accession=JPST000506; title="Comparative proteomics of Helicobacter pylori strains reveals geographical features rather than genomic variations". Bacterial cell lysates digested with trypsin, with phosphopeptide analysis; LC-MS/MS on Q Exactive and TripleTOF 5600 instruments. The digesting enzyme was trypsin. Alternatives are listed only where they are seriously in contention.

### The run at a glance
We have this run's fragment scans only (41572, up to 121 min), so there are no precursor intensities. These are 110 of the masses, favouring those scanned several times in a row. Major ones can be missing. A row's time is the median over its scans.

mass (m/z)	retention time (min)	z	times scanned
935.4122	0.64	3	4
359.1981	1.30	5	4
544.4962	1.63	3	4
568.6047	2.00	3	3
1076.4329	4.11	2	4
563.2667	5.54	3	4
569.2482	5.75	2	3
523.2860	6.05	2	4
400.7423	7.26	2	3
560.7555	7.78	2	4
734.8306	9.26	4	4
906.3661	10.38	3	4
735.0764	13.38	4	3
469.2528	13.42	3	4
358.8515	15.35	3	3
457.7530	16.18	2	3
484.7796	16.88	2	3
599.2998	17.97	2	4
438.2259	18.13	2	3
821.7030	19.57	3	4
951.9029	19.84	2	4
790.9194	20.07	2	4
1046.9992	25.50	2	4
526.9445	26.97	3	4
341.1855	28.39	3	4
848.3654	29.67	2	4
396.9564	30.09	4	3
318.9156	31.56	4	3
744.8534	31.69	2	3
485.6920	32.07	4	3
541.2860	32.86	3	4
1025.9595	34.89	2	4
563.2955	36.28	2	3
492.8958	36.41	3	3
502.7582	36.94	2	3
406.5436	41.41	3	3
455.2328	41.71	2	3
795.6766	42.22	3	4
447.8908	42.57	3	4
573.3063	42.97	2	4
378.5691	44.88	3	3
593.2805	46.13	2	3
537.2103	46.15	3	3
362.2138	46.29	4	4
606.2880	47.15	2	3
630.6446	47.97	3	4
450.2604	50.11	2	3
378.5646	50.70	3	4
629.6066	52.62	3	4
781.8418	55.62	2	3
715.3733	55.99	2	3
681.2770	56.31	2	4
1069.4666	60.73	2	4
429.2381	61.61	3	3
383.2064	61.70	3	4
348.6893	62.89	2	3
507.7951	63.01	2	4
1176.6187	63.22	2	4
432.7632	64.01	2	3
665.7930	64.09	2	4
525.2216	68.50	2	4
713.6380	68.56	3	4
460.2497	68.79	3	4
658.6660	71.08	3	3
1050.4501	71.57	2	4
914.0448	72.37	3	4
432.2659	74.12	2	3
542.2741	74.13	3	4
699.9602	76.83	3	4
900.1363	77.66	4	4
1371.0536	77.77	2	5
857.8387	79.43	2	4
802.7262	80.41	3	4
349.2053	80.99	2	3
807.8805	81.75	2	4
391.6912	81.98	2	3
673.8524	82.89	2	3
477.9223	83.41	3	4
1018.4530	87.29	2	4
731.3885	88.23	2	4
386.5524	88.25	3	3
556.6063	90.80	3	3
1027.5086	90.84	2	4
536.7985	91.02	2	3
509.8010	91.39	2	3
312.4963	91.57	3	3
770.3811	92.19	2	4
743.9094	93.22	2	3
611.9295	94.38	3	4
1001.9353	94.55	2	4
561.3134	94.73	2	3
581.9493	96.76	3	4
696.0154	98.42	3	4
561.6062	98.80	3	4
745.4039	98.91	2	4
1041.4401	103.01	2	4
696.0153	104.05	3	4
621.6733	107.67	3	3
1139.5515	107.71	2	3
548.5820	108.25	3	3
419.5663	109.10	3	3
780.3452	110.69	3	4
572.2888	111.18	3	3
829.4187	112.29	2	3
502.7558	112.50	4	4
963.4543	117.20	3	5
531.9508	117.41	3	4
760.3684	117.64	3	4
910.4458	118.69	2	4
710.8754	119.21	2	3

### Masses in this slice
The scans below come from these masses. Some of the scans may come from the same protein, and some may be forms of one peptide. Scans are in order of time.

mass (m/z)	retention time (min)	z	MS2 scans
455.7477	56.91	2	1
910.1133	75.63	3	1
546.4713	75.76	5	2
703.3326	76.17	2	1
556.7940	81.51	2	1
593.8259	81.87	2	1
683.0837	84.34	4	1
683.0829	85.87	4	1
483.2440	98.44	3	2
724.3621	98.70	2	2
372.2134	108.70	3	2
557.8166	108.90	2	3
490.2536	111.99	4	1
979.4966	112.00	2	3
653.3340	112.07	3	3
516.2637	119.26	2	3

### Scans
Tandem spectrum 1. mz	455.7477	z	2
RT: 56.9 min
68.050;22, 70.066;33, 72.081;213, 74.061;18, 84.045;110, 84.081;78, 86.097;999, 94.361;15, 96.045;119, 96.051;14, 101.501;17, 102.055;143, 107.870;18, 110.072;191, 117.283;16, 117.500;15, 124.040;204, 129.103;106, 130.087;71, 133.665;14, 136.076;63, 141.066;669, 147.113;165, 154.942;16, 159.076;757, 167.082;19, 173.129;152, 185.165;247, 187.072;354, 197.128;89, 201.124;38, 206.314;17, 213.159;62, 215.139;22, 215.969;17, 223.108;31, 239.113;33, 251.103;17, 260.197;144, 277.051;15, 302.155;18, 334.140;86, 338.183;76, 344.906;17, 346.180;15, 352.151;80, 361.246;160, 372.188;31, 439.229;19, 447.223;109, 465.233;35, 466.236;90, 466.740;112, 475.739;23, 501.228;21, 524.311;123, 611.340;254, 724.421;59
Interpretation: GELSYTLK (95%)
Source protein: Cytotoxin associated protein A (cagA, A0A286P1A5)
Marked peaks:
  147.113 y1
  260.197 y2
  361.246 y3
  524.311 y4
  611.340 y5
  724.421 y6
  187.072 b2
  129.103 y1-H2O
  130.087 y1-NH3
  159.076 a2
  173.129 int LS-CO
  197.128 int TL-H2O
  201.124 int LS
  215.139 int TL
  223.108 int SY-CO
  251.103 int SY
  334.140 int SYT-H2O
  352.151 int SYT
  465.233 int LSYT
  74.061 immonium T
  84.045 immonium E-H2O
  84.081 immonium K-NH3
  86.097 immonium L/I
  102.055 immonium E
  136.076 immonium Y

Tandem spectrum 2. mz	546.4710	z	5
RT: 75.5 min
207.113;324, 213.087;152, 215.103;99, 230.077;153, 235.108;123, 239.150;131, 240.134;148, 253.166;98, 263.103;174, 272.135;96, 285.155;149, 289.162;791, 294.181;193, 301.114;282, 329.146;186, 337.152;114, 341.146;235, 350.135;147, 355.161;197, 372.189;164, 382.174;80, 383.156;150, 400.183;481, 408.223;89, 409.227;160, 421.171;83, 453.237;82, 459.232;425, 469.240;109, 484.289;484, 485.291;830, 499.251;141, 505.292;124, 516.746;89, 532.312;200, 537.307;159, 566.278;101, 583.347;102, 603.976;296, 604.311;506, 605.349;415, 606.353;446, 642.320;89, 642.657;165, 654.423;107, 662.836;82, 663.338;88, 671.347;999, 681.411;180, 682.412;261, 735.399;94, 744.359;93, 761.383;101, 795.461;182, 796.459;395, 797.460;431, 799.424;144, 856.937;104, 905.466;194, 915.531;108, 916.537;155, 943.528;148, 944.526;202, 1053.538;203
Interpretation: VDNAVASFDPDQKPIVDKNDRDNR (99%)
Source protein: Cytotoxin associated protein A (cagA, A0A286P1A5)
Marked peaks:
  289.162 y2
  459.232 y7++
  516.746 y8++
  566.278 y9++
  671.347 y11++
  735.399 y12++
  799.424 y13++
  856.937 y14++
  905.466 y15++
  603.976 y15+++
  642.320 y16+++
  215.103 b2
  329.146 b3
  400.183 b4
  499.251 b5
  272.135 y2-NH3
  662.836 y11-NH3++
  382.174 b4-H2O
  383.156 b4-NH3
  372.189 a4
  285.155 int NAV
  301.114 int DNA
  341.146 int PDQ
  350.135 int SFD
  421.171 int ASFD
  469.240 int PDQK
  604.311 y15+++ isotope
  642.657 y16+++ isotope
  663.338 y11-NH3++ isotope

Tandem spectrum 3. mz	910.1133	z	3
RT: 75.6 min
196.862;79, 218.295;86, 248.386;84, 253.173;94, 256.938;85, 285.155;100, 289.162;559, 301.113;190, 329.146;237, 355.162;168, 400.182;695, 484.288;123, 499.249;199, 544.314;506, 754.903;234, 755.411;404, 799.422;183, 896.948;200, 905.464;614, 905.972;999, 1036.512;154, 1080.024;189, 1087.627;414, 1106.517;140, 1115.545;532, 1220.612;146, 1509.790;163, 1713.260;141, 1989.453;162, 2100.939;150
The same neutral mass as scan 2, at another charge and at about the same time. Recurring here: scan 2's b3, b4, b5, y2, y13++ and y15++.
Interpretation: VDNAVASFDPDQKPIVDKNDRDNR (90%)
Source protein: Cytotoxin associated protein A (cagA, A0A286P1A5)
Marked peaks:
  289.162 y2
  799.422 y13++
  905.464 y15++
  1036.512 y17++
  1080.024 y18++
  1115.545 y19++
  329.146 b3
  400.182 b4
  499.249 b5
  896.948 y15-NH3++
  285.155 int NAV
  301.113 int DNA
  905.972 y15++ isotope

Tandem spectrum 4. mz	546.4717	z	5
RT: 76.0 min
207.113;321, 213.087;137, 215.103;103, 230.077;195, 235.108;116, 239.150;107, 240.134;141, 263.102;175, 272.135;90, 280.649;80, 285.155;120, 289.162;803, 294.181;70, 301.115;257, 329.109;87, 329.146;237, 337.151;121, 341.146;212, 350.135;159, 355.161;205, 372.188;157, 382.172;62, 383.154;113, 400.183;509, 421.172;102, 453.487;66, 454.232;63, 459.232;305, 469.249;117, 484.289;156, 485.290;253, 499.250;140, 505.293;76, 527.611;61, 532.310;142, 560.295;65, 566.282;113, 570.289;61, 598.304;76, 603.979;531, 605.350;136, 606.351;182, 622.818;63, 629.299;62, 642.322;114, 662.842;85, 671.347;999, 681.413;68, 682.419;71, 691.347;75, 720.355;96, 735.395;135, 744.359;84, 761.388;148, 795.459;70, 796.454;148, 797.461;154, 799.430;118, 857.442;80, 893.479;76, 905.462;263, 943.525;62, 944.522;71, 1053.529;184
The same precursor as scan 2. Recurring here: that scan's y7++, y9++, y11++, y12++, y13++, y15++, y15+++ and y16+++.
Interpretation: VDNAVASFDPDQKPIVDKNDRDNR (99%)
Source protein: Cytotoxin associated protein A (cagA, A0A286P1A5)
Marked peaks:
  289.162 y2
  560.295 y4
  280.649 y4++
  459.232 y7++
  566.282 y9++
  622.818 y10++
  671.347 y11++
  735.395 y12++
  799.430 y13++
  905.462 y15++
  603.979 y15+++
  642.322 y16+++
  691.347 y17+++
  720.355 y18+++
  215.103 b2
  329.146 b3
  400.183 b4
  499.250 b5
  570.289 b6
  272.135 y2-NH3
  662.842 y11-NH3++
  382.172 b4-H2O
  383.154 b4-NH3
  372.188 a4
  207.113 int SF-CO
  213.087 int DP
  230.077 int DN
  235.108 int SF
  263.102 int FD
  285.155 int NAV
  301.115 int DNA
  341.146 int PDQ
  350.135 int SFD
  421.172 int ASFD

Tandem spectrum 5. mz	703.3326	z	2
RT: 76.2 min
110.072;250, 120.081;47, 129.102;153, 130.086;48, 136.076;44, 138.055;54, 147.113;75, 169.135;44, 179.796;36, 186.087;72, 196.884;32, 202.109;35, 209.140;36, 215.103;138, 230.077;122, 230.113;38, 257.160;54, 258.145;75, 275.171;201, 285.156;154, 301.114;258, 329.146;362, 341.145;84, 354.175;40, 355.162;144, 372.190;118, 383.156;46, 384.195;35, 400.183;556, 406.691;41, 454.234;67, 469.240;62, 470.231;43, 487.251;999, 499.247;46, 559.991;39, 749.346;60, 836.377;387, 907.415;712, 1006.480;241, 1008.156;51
Relative to scan 3, this peptide measures about 1322.67 Da lighter. Shared peaks include scan 3's b3, b4 and b5.
Interpretation: VDNAVASFDPDQK (99%)
Source protein: Cytotoxin associated protein A (cagA, A0A286P1A5)
Marked peaks:
  147.113 y1
  275.171 y2
  487.251 y4
  749.346 y6
  836.377 y7
  907.415 y8
  1006.480 y9
  215.103 b2
  329.146 b3
  400.183 b4
  499.247 b5
  129.102 y1-H2O
  130.086 y1-NH3
  257.160 y2-H2O
  258.145 y2-NH3
  372.190 y3-H2O
  469.240 y4-H2O
  383.156 b4-NH3
  186.087 int NA
  230.077 int DN
  285.156 int NAV
  301.114 int DNA
  341.145 int PDQ
  120.081 immonium F

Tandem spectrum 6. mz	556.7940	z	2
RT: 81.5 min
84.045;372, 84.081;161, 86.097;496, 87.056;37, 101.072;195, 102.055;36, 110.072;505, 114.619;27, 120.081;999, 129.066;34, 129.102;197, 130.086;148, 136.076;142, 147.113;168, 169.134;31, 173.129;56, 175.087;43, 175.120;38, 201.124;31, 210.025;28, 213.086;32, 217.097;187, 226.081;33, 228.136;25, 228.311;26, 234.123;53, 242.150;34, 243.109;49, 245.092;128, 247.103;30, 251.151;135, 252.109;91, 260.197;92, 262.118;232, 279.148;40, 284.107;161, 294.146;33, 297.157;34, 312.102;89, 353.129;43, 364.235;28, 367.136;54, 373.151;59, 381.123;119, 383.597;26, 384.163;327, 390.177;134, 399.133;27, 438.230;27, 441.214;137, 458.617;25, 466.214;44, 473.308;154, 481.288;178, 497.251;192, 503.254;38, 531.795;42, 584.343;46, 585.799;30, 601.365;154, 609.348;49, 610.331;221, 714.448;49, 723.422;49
Interpretation: FNQLLIHNN (99%)
Source protein: Cytotoxin associated protein A (cagA, A0A286P1A5)
Marked peaks:
  247.103 y2
  384.163 y3
  497.251 y4
  610.331 y5
  723.422 y6
  262.118 b2
  390.177 b3
  503.254 b4
  367.136 y3-NH3
  297.157 y5-NH3++
  245.092 b2-NH3
  373.151 b3-NH3
  234.123 a2
  242.150 int QL
  243.109 int NQ
  251.151 int IH
  252.109 int HN
  364.235 int LIH
  84.045 immonium Q-NH3
  86.097 immonium L/I
  87.056 immonium N
  101.072 immonium Q
  110.072 immonium H
  120.081 immonium F

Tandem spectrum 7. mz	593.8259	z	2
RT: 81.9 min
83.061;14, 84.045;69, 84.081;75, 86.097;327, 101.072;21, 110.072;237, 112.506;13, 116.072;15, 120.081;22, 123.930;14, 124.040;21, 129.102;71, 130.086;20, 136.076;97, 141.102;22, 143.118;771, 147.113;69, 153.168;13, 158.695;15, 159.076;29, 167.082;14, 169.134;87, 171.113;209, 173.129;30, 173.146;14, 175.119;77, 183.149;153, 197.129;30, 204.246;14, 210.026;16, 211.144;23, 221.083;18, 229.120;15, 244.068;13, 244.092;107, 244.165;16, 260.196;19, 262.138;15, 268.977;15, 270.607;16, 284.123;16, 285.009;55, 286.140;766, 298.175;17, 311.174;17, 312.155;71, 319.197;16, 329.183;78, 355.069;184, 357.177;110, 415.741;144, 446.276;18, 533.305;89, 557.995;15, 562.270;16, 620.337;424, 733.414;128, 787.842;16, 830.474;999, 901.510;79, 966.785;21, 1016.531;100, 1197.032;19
Interpretation: GIDAPISSSAIR (99%)
Source protein: Probable nicotinate-nucleotide adenylyltransferase (nadD, O25895)
Marked peaks:
  175.119 y1
  446.276 y4
  533.305 y5
  620.337 y6
  733.414 y7
  830.474 y8
  415.741 y8++
  901.510 y9
  1016.531 y10
  171.113 b2
  286.140 b3
  357.177 b4
  143.118 a2
  329.183 a4
  159.076 int SA
  183.149 int PI-CO
  211.144 int PI
  229.120 int ID
  284.123 int DAP
  298.175 int PIS
  86.097 immonium L/I

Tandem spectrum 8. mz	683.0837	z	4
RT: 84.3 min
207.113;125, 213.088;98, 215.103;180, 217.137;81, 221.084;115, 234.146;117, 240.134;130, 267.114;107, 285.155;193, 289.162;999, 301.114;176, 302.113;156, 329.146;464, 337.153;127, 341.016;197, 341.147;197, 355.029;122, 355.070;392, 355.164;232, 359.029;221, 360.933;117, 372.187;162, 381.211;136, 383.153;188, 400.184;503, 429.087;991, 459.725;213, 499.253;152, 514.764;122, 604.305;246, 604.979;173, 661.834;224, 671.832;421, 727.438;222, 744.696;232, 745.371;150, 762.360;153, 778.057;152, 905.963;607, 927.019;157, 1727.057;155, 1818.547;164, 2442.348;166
Relative to scan 4, the neutral mass is about 0.98 Da heavier. Recurring here: scan 4's b2, b3, b4, b5 and y2. Shifted by that mass, divided by the ion's charge: scan 4's y7++ to 459.725, y11++ to 671.832, y15++ to 905.963, y15+++ to 604.305.
Interpretation: VDNAVASFDPDQKPIVDKN(deam)DRDNR (80%)
Source protein: Cytotoxin associated protein A (cagA, A0A286P1A5), if the peptide is right
Marked peaks:
  289.162 y2
  459.725 y7++
  671.832 y11++
  905.963 y15++
  604.305 y15+++
  215.103 b2
  329.146 b3
  400.184 b4
  499.253 b5
  383.153 b4-NH3
  372.187 a4
  285.155 int NAV
  301.114 int DNA
  341.147 int PDQ

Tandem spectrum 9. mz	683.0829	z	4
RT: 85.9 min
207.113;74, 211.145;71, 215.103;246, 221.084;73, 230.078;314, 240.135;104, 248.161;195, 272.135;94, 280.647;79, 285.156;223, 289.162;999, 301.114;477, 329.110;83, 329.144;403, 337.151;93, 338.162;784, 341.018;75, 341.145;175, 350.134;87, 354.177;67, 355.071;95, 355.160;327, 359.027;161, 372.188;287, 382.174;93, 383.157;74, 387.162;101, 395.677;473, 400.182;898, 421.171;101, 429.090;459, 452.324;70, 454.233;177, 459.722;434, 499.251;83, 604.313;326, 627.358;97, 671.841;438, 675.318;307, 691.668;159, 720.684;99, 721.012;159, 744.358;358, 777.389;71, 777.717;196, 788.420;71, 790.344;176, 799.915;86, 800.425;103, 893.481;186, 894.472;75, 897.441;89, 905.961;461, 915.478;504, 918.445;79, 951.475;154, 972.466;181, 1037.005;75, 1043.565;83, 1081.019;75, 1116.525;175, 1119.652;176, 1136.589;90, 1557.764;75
Compared with scan 4, the neutral mass is about 0.98 Da heavier. Recurring here: that scan's b2, b3, b4, b5, y2 and y4++. Moved by the same mass, divided by the ion's charge: scan 4's y7++ to 459.722, y11++ to 671.841, y13++ to 799.915, y15++ to 905.961, y15+++ to 604.313.
Interpretation: VDNAVASFDPDQKPIVDKN(deam)DRDNR (99%)
Source protein: Cytotoxin associated protein A (cagA, A0A286P1A5)
Marked peaks:
  289.162 y2
  280.647 y4++
  675.318 y5
  338.162 y5++
  790.344 y6
  395.677 y6++
  918.445 y7
  459.722 y7++
  671.841 y11++
  799.915 y13++
  905.961 y15++
  604.313 y15+++
  1037.005 y17++
  691.668 y17+++
  720.684 y18+++
  744.358 y19+++
  777.389 y20+++
  215.103 b2
  329.144 b3
  400.182 b4
  499.251 b5
  272.135 y2-NH3
  387.162 y3-NH3
  382.174 b4-H2O
  383.157 b4-NH3
  897.441 b17-H2O++
  372.188 a4
  211.145 int PI
  230.078 int DN
  285.156 int NAV
  301.114 int DNA
  341.145 int PDQ
  350.134 int SFD
  421.171 int ASFD
  721.012 y18+++ isotope

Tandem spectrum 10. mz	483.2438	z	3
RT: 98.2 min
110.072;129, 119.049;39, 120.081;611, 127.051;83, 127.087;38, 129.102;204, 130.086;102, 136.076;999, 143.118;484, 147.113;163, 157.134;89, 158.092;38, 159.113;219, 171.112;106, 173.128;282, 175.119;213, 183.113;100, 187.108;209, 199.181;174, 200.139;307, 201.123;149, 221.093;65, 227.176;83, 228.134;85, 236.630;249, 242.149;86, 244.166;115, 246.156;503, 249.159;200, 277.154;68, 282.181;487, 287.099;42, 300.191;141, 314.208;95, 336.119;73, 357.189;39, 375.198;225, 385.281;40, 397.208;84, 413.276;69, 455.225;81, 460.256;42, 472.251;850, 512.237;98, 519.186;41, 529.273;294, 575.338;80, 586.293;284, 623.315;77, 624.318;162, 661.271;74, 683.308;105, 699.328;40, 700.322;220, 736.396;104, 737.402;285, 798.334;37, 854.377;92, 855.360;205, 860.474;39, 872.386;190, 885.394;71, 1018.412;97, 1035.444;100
Interpretation: VSLLYGDNGGPEAR (99%)
Source protein: Cytotoxin associated protein A (cagA, A0A286P1A5)
Marked peaks:
  175.119 y1
  246.156 y2
  375.198 y3
  472.251 y4
  236.630 y4++
  529.273 y5
  586.293 y6
  872.386 y9
  1035.444 y10
  187.108 b2
  300.191 b3
  413.276 b4
  158.092 y1-NH3
  357.189 y3-H2O
  455.225 y4-NH3
  683.308 y7-NH3
  798.334 y8-NH3
  854.377 y9-H2O
  855.360 y9-NH3
  282.181 b3-H2O
  159.113 a2
  385.281 a4
  173.128 int SL-CO
  183.113 int SL-H2O
  199.181 int LL-CO
  201.123 int SL
  221.093 int YG
  227.176 int LL
  249.159 int LY-CO
  277.154 int LY
  287.099 int GDN
  314.208 int SLL
  336.119 int YGD
  136.076 immonium Y
Probably co-isolated: GLAAFTNASTNSYK, charge 3, m/z 482.24; its peaks: y1 147.113, b2 171.112, b3 242.149, y3 397.208, b5 460.256, y6 699.328

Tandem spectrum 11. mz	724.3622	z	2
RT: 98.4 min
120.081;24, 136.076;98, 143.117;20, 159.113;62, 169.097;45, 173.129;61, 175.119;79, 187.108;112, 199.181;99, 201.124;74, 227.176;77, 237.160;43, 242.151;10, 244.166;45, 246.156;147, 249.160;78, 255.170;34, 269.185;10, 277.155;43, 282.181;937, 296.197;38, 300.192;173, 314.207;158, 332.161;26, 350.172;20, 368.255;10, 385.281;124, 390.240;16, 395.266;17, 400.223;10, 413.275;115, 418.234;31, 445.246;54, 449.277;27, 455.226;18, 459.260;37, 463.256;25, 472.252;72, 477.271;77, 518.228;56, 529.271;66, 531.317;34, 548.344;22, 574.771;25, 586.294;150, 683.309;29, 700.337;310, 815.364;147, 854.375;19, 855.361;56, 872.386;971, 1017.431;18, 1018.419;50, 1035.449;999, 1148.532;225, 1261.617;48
The same neutral mass as scan 10, in a different charge state and at about the same time. Shared peaks include scan 10's b4, y1, y2, y4, y5, y6, y9 and y10.
Interpretation: VSLLYGDNGGPEAR (99%)
Source protein: Cytotoxin associated protein A (cagA, A0A286P1A5)
Marked peaks:
  175.119 y1
  246.156 y2
  472.252 y4
  529.271 y5
  586.294 y6
  700.337 y7
  815.364 y8
  872.386 y9
  1035.449 y10
  518.228 y10++
  1148.532 y11
  574.771 y11++
  1261.617 y12
  187.108 b2
  300.192 b3
  413.275 b4
  455.226 y4-NH3
  683.309 y7-NH3
  854.375 y9-H2O
  855.361 y9-NH3
  1017.431 y10-H2O
  1018.419 y10-NH3
  169.097 b2-H2O
  282.181 b3-H2O
  395.266 b4-H2O
  159.113 a2
  385.281 a4
  173.129 int SL-CO
  199.181 int LL-CO
  201.124 int SL
  227.176 int LL
  249.160 int LY-CO
  277.155 int LY
  296.197 int SLL-H2O
  314.207 int SLL
  390.240 int LLY
  477.271 int SLLY
  136.076 immonium Y

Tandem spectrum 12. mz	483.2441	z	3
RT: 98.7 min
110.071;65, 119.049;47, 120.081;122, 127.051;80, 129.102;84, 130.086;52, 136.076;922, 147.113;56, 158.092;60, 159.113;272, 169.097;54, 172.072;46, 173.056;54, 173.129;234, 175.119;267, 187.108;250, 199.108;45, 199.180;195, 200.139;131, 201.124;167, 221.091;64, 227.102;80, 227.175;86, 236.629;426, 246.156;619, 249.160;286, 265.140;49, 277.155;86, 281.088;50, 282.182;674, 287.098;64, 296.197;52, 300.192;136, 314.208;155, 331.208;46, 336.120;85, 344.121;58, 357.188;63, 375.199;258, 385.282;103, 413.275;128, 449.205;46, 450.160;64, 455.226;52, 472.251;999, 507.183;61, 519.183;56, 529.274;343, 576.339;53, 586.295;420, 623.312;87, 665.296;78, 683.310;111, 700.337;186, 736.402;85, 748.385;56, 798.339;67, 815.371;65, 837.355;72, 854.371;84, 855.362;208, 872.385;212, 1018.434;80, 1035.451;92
The same neutral mass as scan 11, at another charge and at about the same time. The peaks in common include that scan's y2, y4, y5, y6, y7, y8, y9 and y10.
Interpretation: VSLLYGDNGGPEAR (99%)
Source protein: Cytotoxin associated protein A (cagA, A0A286P1A5)
Marked peaks:
  175.119 y1
  246.156 y2
  375.199 y3
  472.251 y4
  236.629 y4++
  529.274 y5
  265.140 y5++
  586.295 y6
  700.337 y7
  815.371 y8
  872.385 y9
  1035.451 y10
  187.108 b2
  300.192 b3
  413.275 b4
  576.339 b5
  748.385 b7
  158.092 y1-NH3
  357.188 y3-H2O
  455.226 y4-NH3
  683.310 y7-NH3
  798.339 y8-NH3
  854.371 y9-H2O
  855.362 y9-NH3
  169.097 b2-H2O
  282.182 b3-H2O
  159.113 a2
  385.282 a4
  172.072 int NG
  173.056 int GD
  173.129 int SL-CO
  199.108 int PE-CO
  199.180 int LL-CO
  201.124 int SL
  221.091 int YG
  227.102 int PE
  227.175 int LL
  249.160 int LY-CO
  277.155 int LY
  287.098 int GDN
  296.197 int SLL-H2O
  314.208 int SLL
  336.120 int YGD
  344.121 int GDNG
  449.205 int LYGD
  450.160 int YGDN
  136.076 immonium Y

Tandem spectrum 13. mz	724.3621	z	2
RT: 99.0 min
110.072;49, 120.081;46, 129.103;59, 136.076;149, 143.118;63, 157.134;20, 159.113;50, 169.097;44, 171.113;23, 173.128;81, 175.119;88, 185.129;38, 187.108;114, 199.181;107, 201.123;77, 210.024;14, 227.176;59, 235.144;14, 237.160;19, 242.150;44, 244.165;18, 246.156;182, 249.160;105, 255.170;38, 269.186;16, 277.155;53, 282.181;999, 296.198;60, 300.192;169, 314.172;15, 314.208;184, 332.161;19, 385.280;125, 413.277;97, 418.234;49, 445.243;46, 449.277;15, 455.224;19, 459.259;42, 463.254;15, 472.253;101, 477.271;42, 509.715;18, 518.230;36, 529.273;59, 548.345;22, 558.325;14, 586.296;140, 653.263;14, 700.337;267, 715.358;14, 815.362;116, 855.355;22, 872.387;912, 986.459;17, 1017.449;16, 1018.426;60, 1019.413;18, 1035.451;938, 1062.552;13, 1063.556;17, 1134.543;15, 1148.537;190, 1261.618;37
Same neutral mass as scan 10, at another charge. Shared peaks include that scan's b4, y1, y2, y4, y5, y6, y9 and y10.
Interpretation: VSLLYGDNGGPEAR (99%)
Source protein: Cytotoxin associated protein A (cagA, A0A286P1A5)
Marked peaks:
  175.119 y1
  246.156 y2
  472.253 y4
  529.273 y5
  586.296 y6
  700.337 y7
  815.362 y8
  872.387 y9
  1035.451 y10
  518.230 y10++
  1148.537 y11
  1261.618 y12
  187.108 b2
  300.192 b3
  413.277 b4
  455.224 y4-NH3
  855.355 y9-NH3
  1017.449 y10-H2O
  1018.426 y10-NH3
  509.715 y10-NH3++
  169.097 b2-H2O
  282.181 b3-H2O
  558.325 b5-H2O
  159.113 a2
  385.280 a4
  715.358 precursor-H2O++
  173.128 int SL-CO
  199.181 int LL-CO
  201.123 int SL
  227.176 int LL
  249.160 int LY-CO
  277.155 int LY
  296.198 int SLL-H2O
  314.208 int SLL
  477.271 int SLLY
  136.076 immonium Y

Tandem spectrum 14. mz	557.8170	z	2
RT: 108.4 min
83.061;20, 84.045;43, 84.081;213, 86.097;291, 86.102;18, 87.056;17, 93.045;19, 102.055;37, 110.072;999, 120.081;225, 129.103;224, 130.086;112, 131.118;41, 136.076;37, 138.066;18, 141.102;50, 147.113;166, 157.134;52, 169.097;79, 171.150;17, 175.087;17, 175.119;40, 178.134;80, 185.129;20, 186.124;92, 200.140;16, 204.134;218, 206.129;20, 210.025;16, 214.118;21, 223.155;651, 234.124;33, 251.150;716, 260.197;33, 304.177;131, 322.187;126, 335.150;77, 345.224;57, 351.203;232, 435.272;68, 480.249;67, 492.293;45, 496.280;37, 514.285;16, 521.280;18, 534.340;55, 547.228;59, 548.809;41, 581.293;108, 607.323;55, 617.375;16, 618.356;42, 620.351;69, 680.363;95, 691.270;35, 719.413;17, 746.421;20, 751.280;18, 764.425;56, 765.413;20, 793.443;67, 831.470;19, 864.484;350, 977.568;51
Interpretation: HLALVTEFGK (99%)
Source protein: a variant or close relative of Cytotoxin associated protein A (cagA, A0A286P1A5)
Marked peaks:
  147.113 y1
  204.134 y2
  351.203 y3
  480.249 y4
  581.293 y5
  680.363 y6
  793.443 y7
  864.484 y8
  977.568 y9
  251.150 b2
  322.187 b3
  435.272 b4
  534.340 b5
  764.425 b7
  129.103 y1-H2O
  130.086 y1-NH3
  186.124 y2-H2O
  304.177 b3-H2O
  617.375 b6-H2O
  746.421 b7-H2O
  223.155 a2
  548.809 precursor-H2O++
  157.134 int LA-CO
  185.129 int LA
  84.045 immonium E-H2O
  84.081 immonium K-NH3
  86.097 immonium L/I
  102.055 immonium E
  110.072 immonium H
  120.081 immonium F

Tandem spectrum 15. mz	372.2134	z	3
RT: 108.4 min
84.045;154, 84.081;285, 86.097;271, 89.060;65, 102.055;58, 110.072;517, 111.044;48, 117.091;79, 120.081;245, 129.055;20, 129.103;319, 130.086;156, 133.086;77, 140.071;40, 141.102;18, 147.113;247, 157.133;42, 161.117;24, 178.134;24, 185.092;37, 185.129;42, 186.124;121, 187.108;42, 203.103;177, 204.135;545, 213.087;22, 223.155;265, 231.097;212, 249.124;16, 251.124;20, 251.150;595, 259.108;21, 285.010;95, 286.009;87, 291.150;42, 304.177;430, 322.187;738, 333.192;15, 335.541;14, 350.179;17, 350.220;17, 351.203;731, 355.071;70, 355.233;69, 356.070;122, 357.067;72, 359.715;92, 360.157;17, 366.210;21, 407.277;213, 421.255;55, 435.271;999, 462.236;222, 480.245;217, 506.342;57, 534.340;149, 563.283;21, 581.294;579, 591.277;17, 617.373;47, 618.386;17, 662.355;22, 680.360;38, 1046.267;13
Same neutral mass as scan 14, at another charge and at about the same time. Shared peaks include scan 14's b4, b5, y1, y2, y3, y4, y5 and y6.
Interpretation: HLALVTEFGK (99%)
Source protein: a variant or close relative of Cytotoxin associated protein A (cagA, A0A286P1A5)
Marked peaks:
  147.113 y1
  204.135 y2
  351.203 y3
  480.245 y4
  581.294 y5
  291.150 y5++
  680.360 y6
  251.150 b2
  322.187 b3
  435.271 b4
  534.340 b5
  129.103 y1-H2O
  130.086 y1-NH3
  186.124 y2-H2O
  187.108 y2-NH3
  333.192 y3-H2O
  462.236 y4-H2O
  563.283 y5-H2O
  662.355 y6-H2O
  304.177 b3-H2O
  617.373 b6-H2O
  223.155 a2
  407.277 a4
  506.342 a5
  366.210 precursor-H2O+++
  157.133 int LA-CO
  185.129 int LA
  203.103 int TE-CO
  213.087 int TE-H2O
  231.097 int TE
  84.045 immonium E-H2O
  84.081 immonium K-NH3
  86.097 immonium L/I
  102.055 immonium E
  110.072 immonium H
  120.081 immonium F

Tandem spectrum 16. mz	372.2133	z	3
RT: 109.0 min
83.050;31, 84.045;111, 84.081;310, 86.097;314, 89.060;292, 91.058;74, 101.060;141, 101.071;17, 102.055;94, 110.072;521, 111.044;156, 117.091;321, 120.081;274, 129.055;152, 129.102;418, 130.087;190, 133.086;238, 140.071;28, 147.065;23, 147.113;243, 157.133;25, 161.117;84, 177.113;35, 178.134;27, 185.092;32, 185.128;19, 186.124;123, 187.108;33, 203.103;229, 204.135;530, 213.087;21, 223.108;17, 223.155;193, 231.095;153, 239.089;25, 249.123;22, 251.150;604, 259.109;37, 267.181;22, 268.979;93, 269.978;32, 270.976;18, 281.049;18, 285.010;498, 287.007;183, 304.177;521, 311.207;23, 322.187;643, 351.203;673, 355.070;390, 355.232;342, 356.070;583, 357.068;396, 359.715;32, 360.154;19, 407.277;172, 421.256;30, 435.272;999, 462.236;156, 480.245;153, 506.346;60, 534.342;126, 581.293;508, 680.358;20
The same precursor as scan 15. The peaks in common include scan 15's b4, b5, y1, y2, y3, y4, y5 and y6.
Interpretation: HLALVTEFGK (99%)
Source protein: a variant or close relative of Cytotoxin associated protein A (cagA, A0A286P1A5)
Marked peaks:
  147.113 y1
  204.135 y2
  351.203 y3
  480.245 y4
  581.293 y5
  680.358 y6
  251.150 b2
  322.187 b3
  435.272 b4
  534.342 b5
  129.102 y1-H2O
  130.087 y1-NH3
  186.124 y2-H2O
  187.108 y2-NH3
  462.236 y4-H2O
  304.177 b3-H2O
  223.155 a2
  407.277 a4
  506.346 a5
  157.133 int LA-CO
  185.128 int LA
  203.103 int TE-CO
  213.087 int TE-H2O
  231.095 int TE
  84.045 immonium E-H2O
  84.081 immonium K-NH3
  86.097 immonium L/I
  102.055 immonium E
  110.072 immonium H
  120.081 immonium F

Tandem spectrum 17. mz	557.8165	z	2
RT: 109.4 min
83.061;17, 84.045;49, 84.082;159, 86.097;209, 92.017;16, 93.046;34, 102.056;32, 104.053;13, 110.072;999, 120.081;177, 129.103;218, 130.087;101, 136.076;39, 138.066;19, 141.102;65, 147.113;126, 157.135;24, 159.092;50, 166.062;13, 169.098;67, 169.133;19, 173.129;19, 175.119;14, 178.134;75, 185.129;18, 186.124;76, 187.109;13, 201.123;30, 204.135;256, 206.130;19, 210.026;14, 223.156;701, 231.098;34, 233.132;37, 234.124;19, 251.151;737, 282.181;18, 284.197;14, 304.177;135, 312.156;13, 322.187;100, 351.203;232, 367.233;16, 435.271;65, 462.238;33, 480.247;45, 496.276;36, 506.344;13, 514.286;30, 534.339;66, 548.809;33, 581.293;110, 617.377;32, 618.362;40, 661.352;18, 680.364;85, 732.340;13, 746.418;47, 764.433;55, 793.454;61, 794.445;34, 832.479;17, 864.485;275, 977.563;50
The same neutral mass as scan 15, at another charge. Shared peaks include scan 15's b4, b5, y1, y2, y3, y4, y5 and y6.
Interpretation: HLALVTEFGK (99%)
Source protein: a variant or close relative of Cytotoxin associated protein A (cagA, A0A286P1A5)
Marked peaks:
  147.113 y1
  204.135 y2
  351.203 y3
  480.247 y4
  581.293 y5
  680.364 y6
  793.454 y7
  864.485 y8
  977.563 y9
  251.151 b2
  322.187 b3
  435.271 b4
  534.339 b5
  764.433 b7
  129.103 y1-H2O
  130.087 y1-NH3
  186.124 y2-H2O
  187.109 y2-NH3
  462.238 y4-H2O
  304.177 b3-H2O
  617.377 b6-H2O
  746.418 b7-H2O
  223.156 a2
  506.344 a5
  548.809 precursor-H2O++
  157.135 int LA-CO
  173.129 int VT-CO
  185.129 int LA
  201.123 int VT
  231.098 int TE
  284.197 int ALV
  84.045 immonium E-H2O
  84.082 immonium K-NH3
  86.097 immonium L/I
  102.056 immonium E
  110.072 immonium H
  120.081 immonium F

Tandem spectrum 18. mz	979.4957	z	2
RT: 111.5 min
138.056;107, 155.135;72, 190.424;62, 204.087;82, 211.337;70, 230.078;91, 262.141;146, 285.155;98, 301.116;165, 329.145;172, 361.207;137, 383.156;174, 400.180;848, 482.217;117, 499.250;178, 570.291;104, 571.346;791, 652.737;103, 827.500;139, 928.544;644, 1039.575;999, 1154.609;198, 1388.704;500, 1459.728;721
Compared with scan 5, the neutral mass is about 552.33 Da heavier. Recurring here: scan 5's b3, b4 and b5. Moved by the same mass: that scan's y2 to 827.500 (y7 here), y4 to 1039.575 (y9 here), y7 to 1388.704 (y12 here), y8 to 1459.728 (y13 here).
Interpretation: VDNAVASFDPDQKPIVDK (99%)
Source protein: Cytotoxin associated protein A (cagA, A0A286P1A5)
Marked peaks:
  262.141 y2
  361.207 y3
  571.346 y5
  827.500 y7
  1039.575 y9
  1154.609 y10
  1388.704 y12
  1459.728 y13
  329.145 b3
  400.180 b4
  499.250 b5
  570.291 b6
  383.156 b4-NH3
  482.217 b5-NH3
  230.078 int DN
  285.155 int NAV
  301.116 int DNA

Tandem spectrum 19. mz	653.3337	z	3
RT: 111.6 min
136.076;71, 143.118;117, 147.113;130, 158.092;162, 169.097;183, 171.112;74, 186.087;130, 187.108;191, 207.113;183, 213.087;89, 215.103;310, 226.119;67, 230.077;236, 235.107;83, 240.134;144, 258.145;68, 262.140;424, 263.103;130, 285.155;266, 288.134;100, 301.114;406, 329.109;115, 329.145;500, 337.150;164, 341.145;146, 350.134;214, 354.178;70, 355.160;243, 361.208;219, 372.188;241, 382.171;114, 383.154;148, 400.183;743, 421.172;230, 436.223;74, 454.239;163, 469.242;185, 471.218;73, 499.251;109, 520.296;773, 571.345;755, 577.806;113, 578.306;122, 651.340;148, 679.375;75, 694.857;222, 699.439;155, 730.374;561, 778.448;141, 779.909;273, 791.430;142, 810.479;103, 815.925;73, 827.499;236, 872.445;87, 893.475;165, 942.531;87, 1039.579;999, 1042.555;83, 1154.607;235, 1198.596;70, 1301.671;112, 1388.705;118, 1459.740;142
The same neutral mass as scan 18, at another charge and at about the same time. Shared peaks include scan 18's y2, y3, y5, y7, y9, y10, y12 and y13.
Interpretation: VDNAVASFDPDQKPIVDK (99%)
Source protein: Cytotoxin associated protein A (cagA, A0A286P1A5)
Marked peaks:
  147.113 y1
  262.140 y2
  361.208 y3
  571.345 y5
  699.439 y6
  827.499 y7
  942.531 y8
  1039.579 y9
  520.296 y9++
  1154.607 y10
  577.806 y10++
  1301.671 y11
  651.340 y11++
  1388.705 y12
  694.857 y12++
  1459.740 y13
  730.374 y13++
  779.909 y14++
  872.445 y16++
  215.103 b2
  329.145 b3
  400.183 b4
  499.251 b5
  810.479 y7-NH3
  382.171 b4-H2O
  383.154 b4-NH3
  187.108 a2
  372.188 a4
  143.118 int AV-CO
  158.092 int NA-CO
  171.112 int AV
  186.087 int NA
  207.113 int SF-CO
  213.087 int DP
  230.077 int DN
  235.107 int SF
  240.134 int VAS-H2O
  258.145 int VAS
  263.103 int FD
  285.155 int NAV
  301.114 int DNA
  341.145 int PDQ
  350.134 int SFD
  421.172 int ASFD
  469.242 int PDQK
  679.375 int PDQKPI
  578.306 y10++ isotope

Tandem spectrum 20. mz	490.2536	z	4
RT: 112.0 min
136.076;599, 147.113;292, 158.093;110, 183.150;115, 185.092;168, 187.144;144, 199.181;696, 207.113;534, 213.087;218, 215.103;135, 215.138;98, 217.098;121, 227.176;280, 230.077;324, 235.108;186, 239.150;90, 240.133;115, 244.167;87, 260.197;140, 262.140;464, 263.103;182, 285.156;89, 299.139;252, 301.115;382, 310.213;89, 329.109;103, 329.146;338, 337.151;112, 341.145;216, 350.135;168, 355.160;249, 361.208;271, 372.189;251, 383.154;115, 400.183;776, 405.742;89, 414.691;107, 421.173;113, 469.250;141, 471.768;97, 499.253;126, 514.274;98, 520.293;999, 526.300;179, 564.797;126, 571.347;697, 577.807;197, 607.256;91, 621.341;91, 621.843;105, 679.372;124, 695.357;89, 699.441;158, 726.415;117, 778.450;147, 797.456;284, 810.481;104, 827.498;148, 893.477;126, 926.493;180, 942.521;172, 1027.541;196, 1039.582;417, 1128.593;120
The same neutral mass as scan 19, in a different charge state and at about the same time. Recurring here: scan 19's y3, y5, y6, y7, y8, y9, y9++ and y10++.
Interpretation: VDNAVASFDPDQKPIVDK (99%)
Source protein: Cytotoxin associated protein A (cagA, A0A286P1A5)
Marked peaks:
  147.113 y1
  262.140 y2
  361.208 y3
  571.347 y5
  699.441 y6
  827.498 y7
  942.521 y8
  471.768 y8++
  1039.582 y9
  520.293 y9++
  577.807 y10++
  215.103 b2
  329.146 b3
  400.183 b4
  499.253 b5
  810.481 y7-NH3
  405.742 y7-NH3++
  383.154 b4-NH3
  372.189 a4
  285.156 int NAV
  301.115 int DNA
  310.213 int PIV
  341.145 int PDQ
  350.135 int SFD
  421.173 int ASFD

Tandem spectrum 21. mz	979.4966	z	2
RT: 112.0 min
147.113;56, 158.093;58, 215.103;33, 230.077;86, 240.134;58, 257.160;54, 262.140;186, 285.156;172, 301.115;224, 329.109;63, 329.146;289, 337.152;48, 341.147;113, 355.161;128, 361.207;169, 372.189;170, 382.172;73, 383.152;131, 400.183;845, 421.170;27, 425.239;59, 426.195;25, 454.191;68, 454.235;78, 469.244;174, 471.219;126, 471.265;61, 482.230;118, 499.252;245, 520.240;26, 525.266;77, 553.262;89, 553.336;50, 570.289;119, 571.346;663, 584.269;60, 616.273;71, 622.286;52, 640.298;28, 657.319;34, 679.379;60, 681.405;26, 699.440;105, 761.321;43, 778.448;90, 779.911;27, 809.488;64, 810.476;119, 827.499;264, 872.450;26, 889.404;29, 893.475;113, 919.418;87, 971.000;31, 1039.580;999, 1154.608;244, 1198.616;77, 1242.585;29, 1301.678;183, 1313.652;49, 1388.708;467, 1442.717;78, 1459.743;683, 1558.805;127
Same neutral mass as scan 19, in a different charge state and at about the same time. Shared peaks include scan 19's y7, y9, y10, y11, y12, y13, y14++ and y16++.
Interpretation: VDNAVASFDPDQKPIVDK (99%)
Source protein: Cytotoxin associated protein A (cagA, A0A286P1A5)
Marked peaks:
  147.113 y1
  262.140 y2
  361.207 y3
  571.346 y5
  699.440 y6
  827.499 y7
  1039.580 y9
  1154.608 y10
  1301.678 y11
  1388.708 y12
  1459.743 y13
  1558.805 y14
  779.911 y14++
  872.450 y16++
  215.103 b2
  329.146 b3
  400.183 b4
  499.252 b5
  570.289 b6
  657.319 b7
  919.418 b9
  553.336 y5-H2O
  809.488 y7-H2O
  810.476 y7-NH3
  1442.717 y13-NH3
  382.172 b4-H2O
  383.152 b4-NH3
  482.230 b5-NH3
  553.262 b6-NH3
  640.298 b7-NH3
  372.189 a4
  230.077 int DN
  257.160 int QK
  285.156 int NAV
  301.115 int DNA
  341.147 int PDQ
  421.170 int ASFD
  425.239 int PIVD
  469.244 int PDQK
  679.379 int PDQKPI

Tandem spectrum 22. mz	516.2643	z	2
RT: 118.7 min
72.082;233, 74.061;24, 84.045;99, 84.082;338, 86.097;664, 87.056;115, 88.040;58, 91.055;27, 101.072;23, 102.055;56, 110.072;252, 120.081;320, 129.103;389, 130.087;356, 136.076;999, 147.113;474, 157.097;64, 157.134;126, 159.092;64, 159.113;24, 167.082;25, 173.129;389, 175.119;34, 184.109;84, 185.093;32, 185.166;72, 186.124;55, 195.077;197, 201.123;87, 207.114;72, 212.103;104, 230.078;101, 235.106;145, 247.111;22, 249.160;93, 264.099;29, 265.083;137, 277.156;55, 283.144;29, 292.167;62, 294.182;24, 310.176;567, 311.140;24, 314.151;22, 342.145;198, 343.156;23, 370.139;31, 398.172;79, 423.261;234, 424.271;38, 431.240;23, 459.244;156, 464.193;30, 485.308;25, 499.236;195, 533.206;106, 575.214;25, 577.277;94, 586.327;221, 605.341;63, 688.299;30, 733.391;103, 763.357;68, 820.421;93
Interpretation: NPSFYLYK (99%)
Source protein: Cytotoxin associated protein A (cagA, A0A286P1A5)
Marked peaks:
  147.113 y1
  310.176 y2
  423.261 y3
  586.327 y4
  733.391 y5
  820.421 y6
  459.244 y7++
  212.103 b2
  129.103 y1-H2O
  130.087 y1-NH3
  292.167 y2-H2O
  195.077 b2-NH3
  87.056 a1
  184.109 a2
  157.097 int PS-CO
  167.082 int PS-H2O
  185.093 int PS
  207.114 int SF-CO
  235.106 int SF
  249.160 int YL-CO
  277.156 int YL
  283.144 int FY-CO
  311.140 int FY
  398.172 int SFY
  84.082 immonium K-NH3
  86.097 immonium L/I
  120.081 immonium F
  136.076 immonium Y

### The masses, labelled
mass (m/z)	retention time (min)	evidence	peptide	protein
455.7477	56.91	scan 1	GELSYTLK	cagA
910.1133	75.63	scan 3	VDNAVASFDPDQKPIVDKNDRDNR	cagA
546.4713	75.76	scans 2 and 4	VDNAVASFDPDQKPIVDKNDRDNR	cagA
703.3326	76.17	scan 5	VDNAVASFDPDQK	cagA
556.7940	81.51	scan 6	FNQLLIHNN	cagA
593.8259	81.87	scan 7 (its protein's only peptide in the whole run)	GIDAPISSSAIR	nadD (rests on one peptide)
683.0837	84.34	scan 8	VDNAVASFDPDQKPIVDKN(deam)DRDNR (uncertain)	cagA, if the peptide is right
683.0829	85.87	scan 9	VDNAVASFDPDQKPIVDKN(deam)DRDNR	cagA
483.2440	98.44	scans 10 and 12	VSLLYGDNGGPEAR	cagA
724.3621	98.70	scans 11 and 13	VSLLYGDNGGPEAR	cagA
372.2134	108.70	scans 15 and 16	HLALVTEFGK	a variant or close relative of cagA
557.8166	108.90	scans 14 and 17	HLALVTEFGK	a variant or close relative of cagA
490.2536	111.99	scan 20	VDNAVASFDPDQKPIVDK	cagA
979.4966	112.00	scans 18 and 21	VDNAVASFDPDQKPIVDK	cagA
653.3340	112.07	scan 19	VDNAVASFDPDQKPIVDK	cagA
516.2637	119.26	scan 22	NPSFYLYK	cagA

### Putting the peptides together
- Scans 1, 2, 3, 4, 5, 6, 9, 10, 11, 12, 13, 14, 15, 16, 17, 18, 19, 20, 21 and 22: 8 peptides of Cytotoxin associated protein A (cagA, A0A286P1A5) or of its close relatives. Scan 8 may belong here too.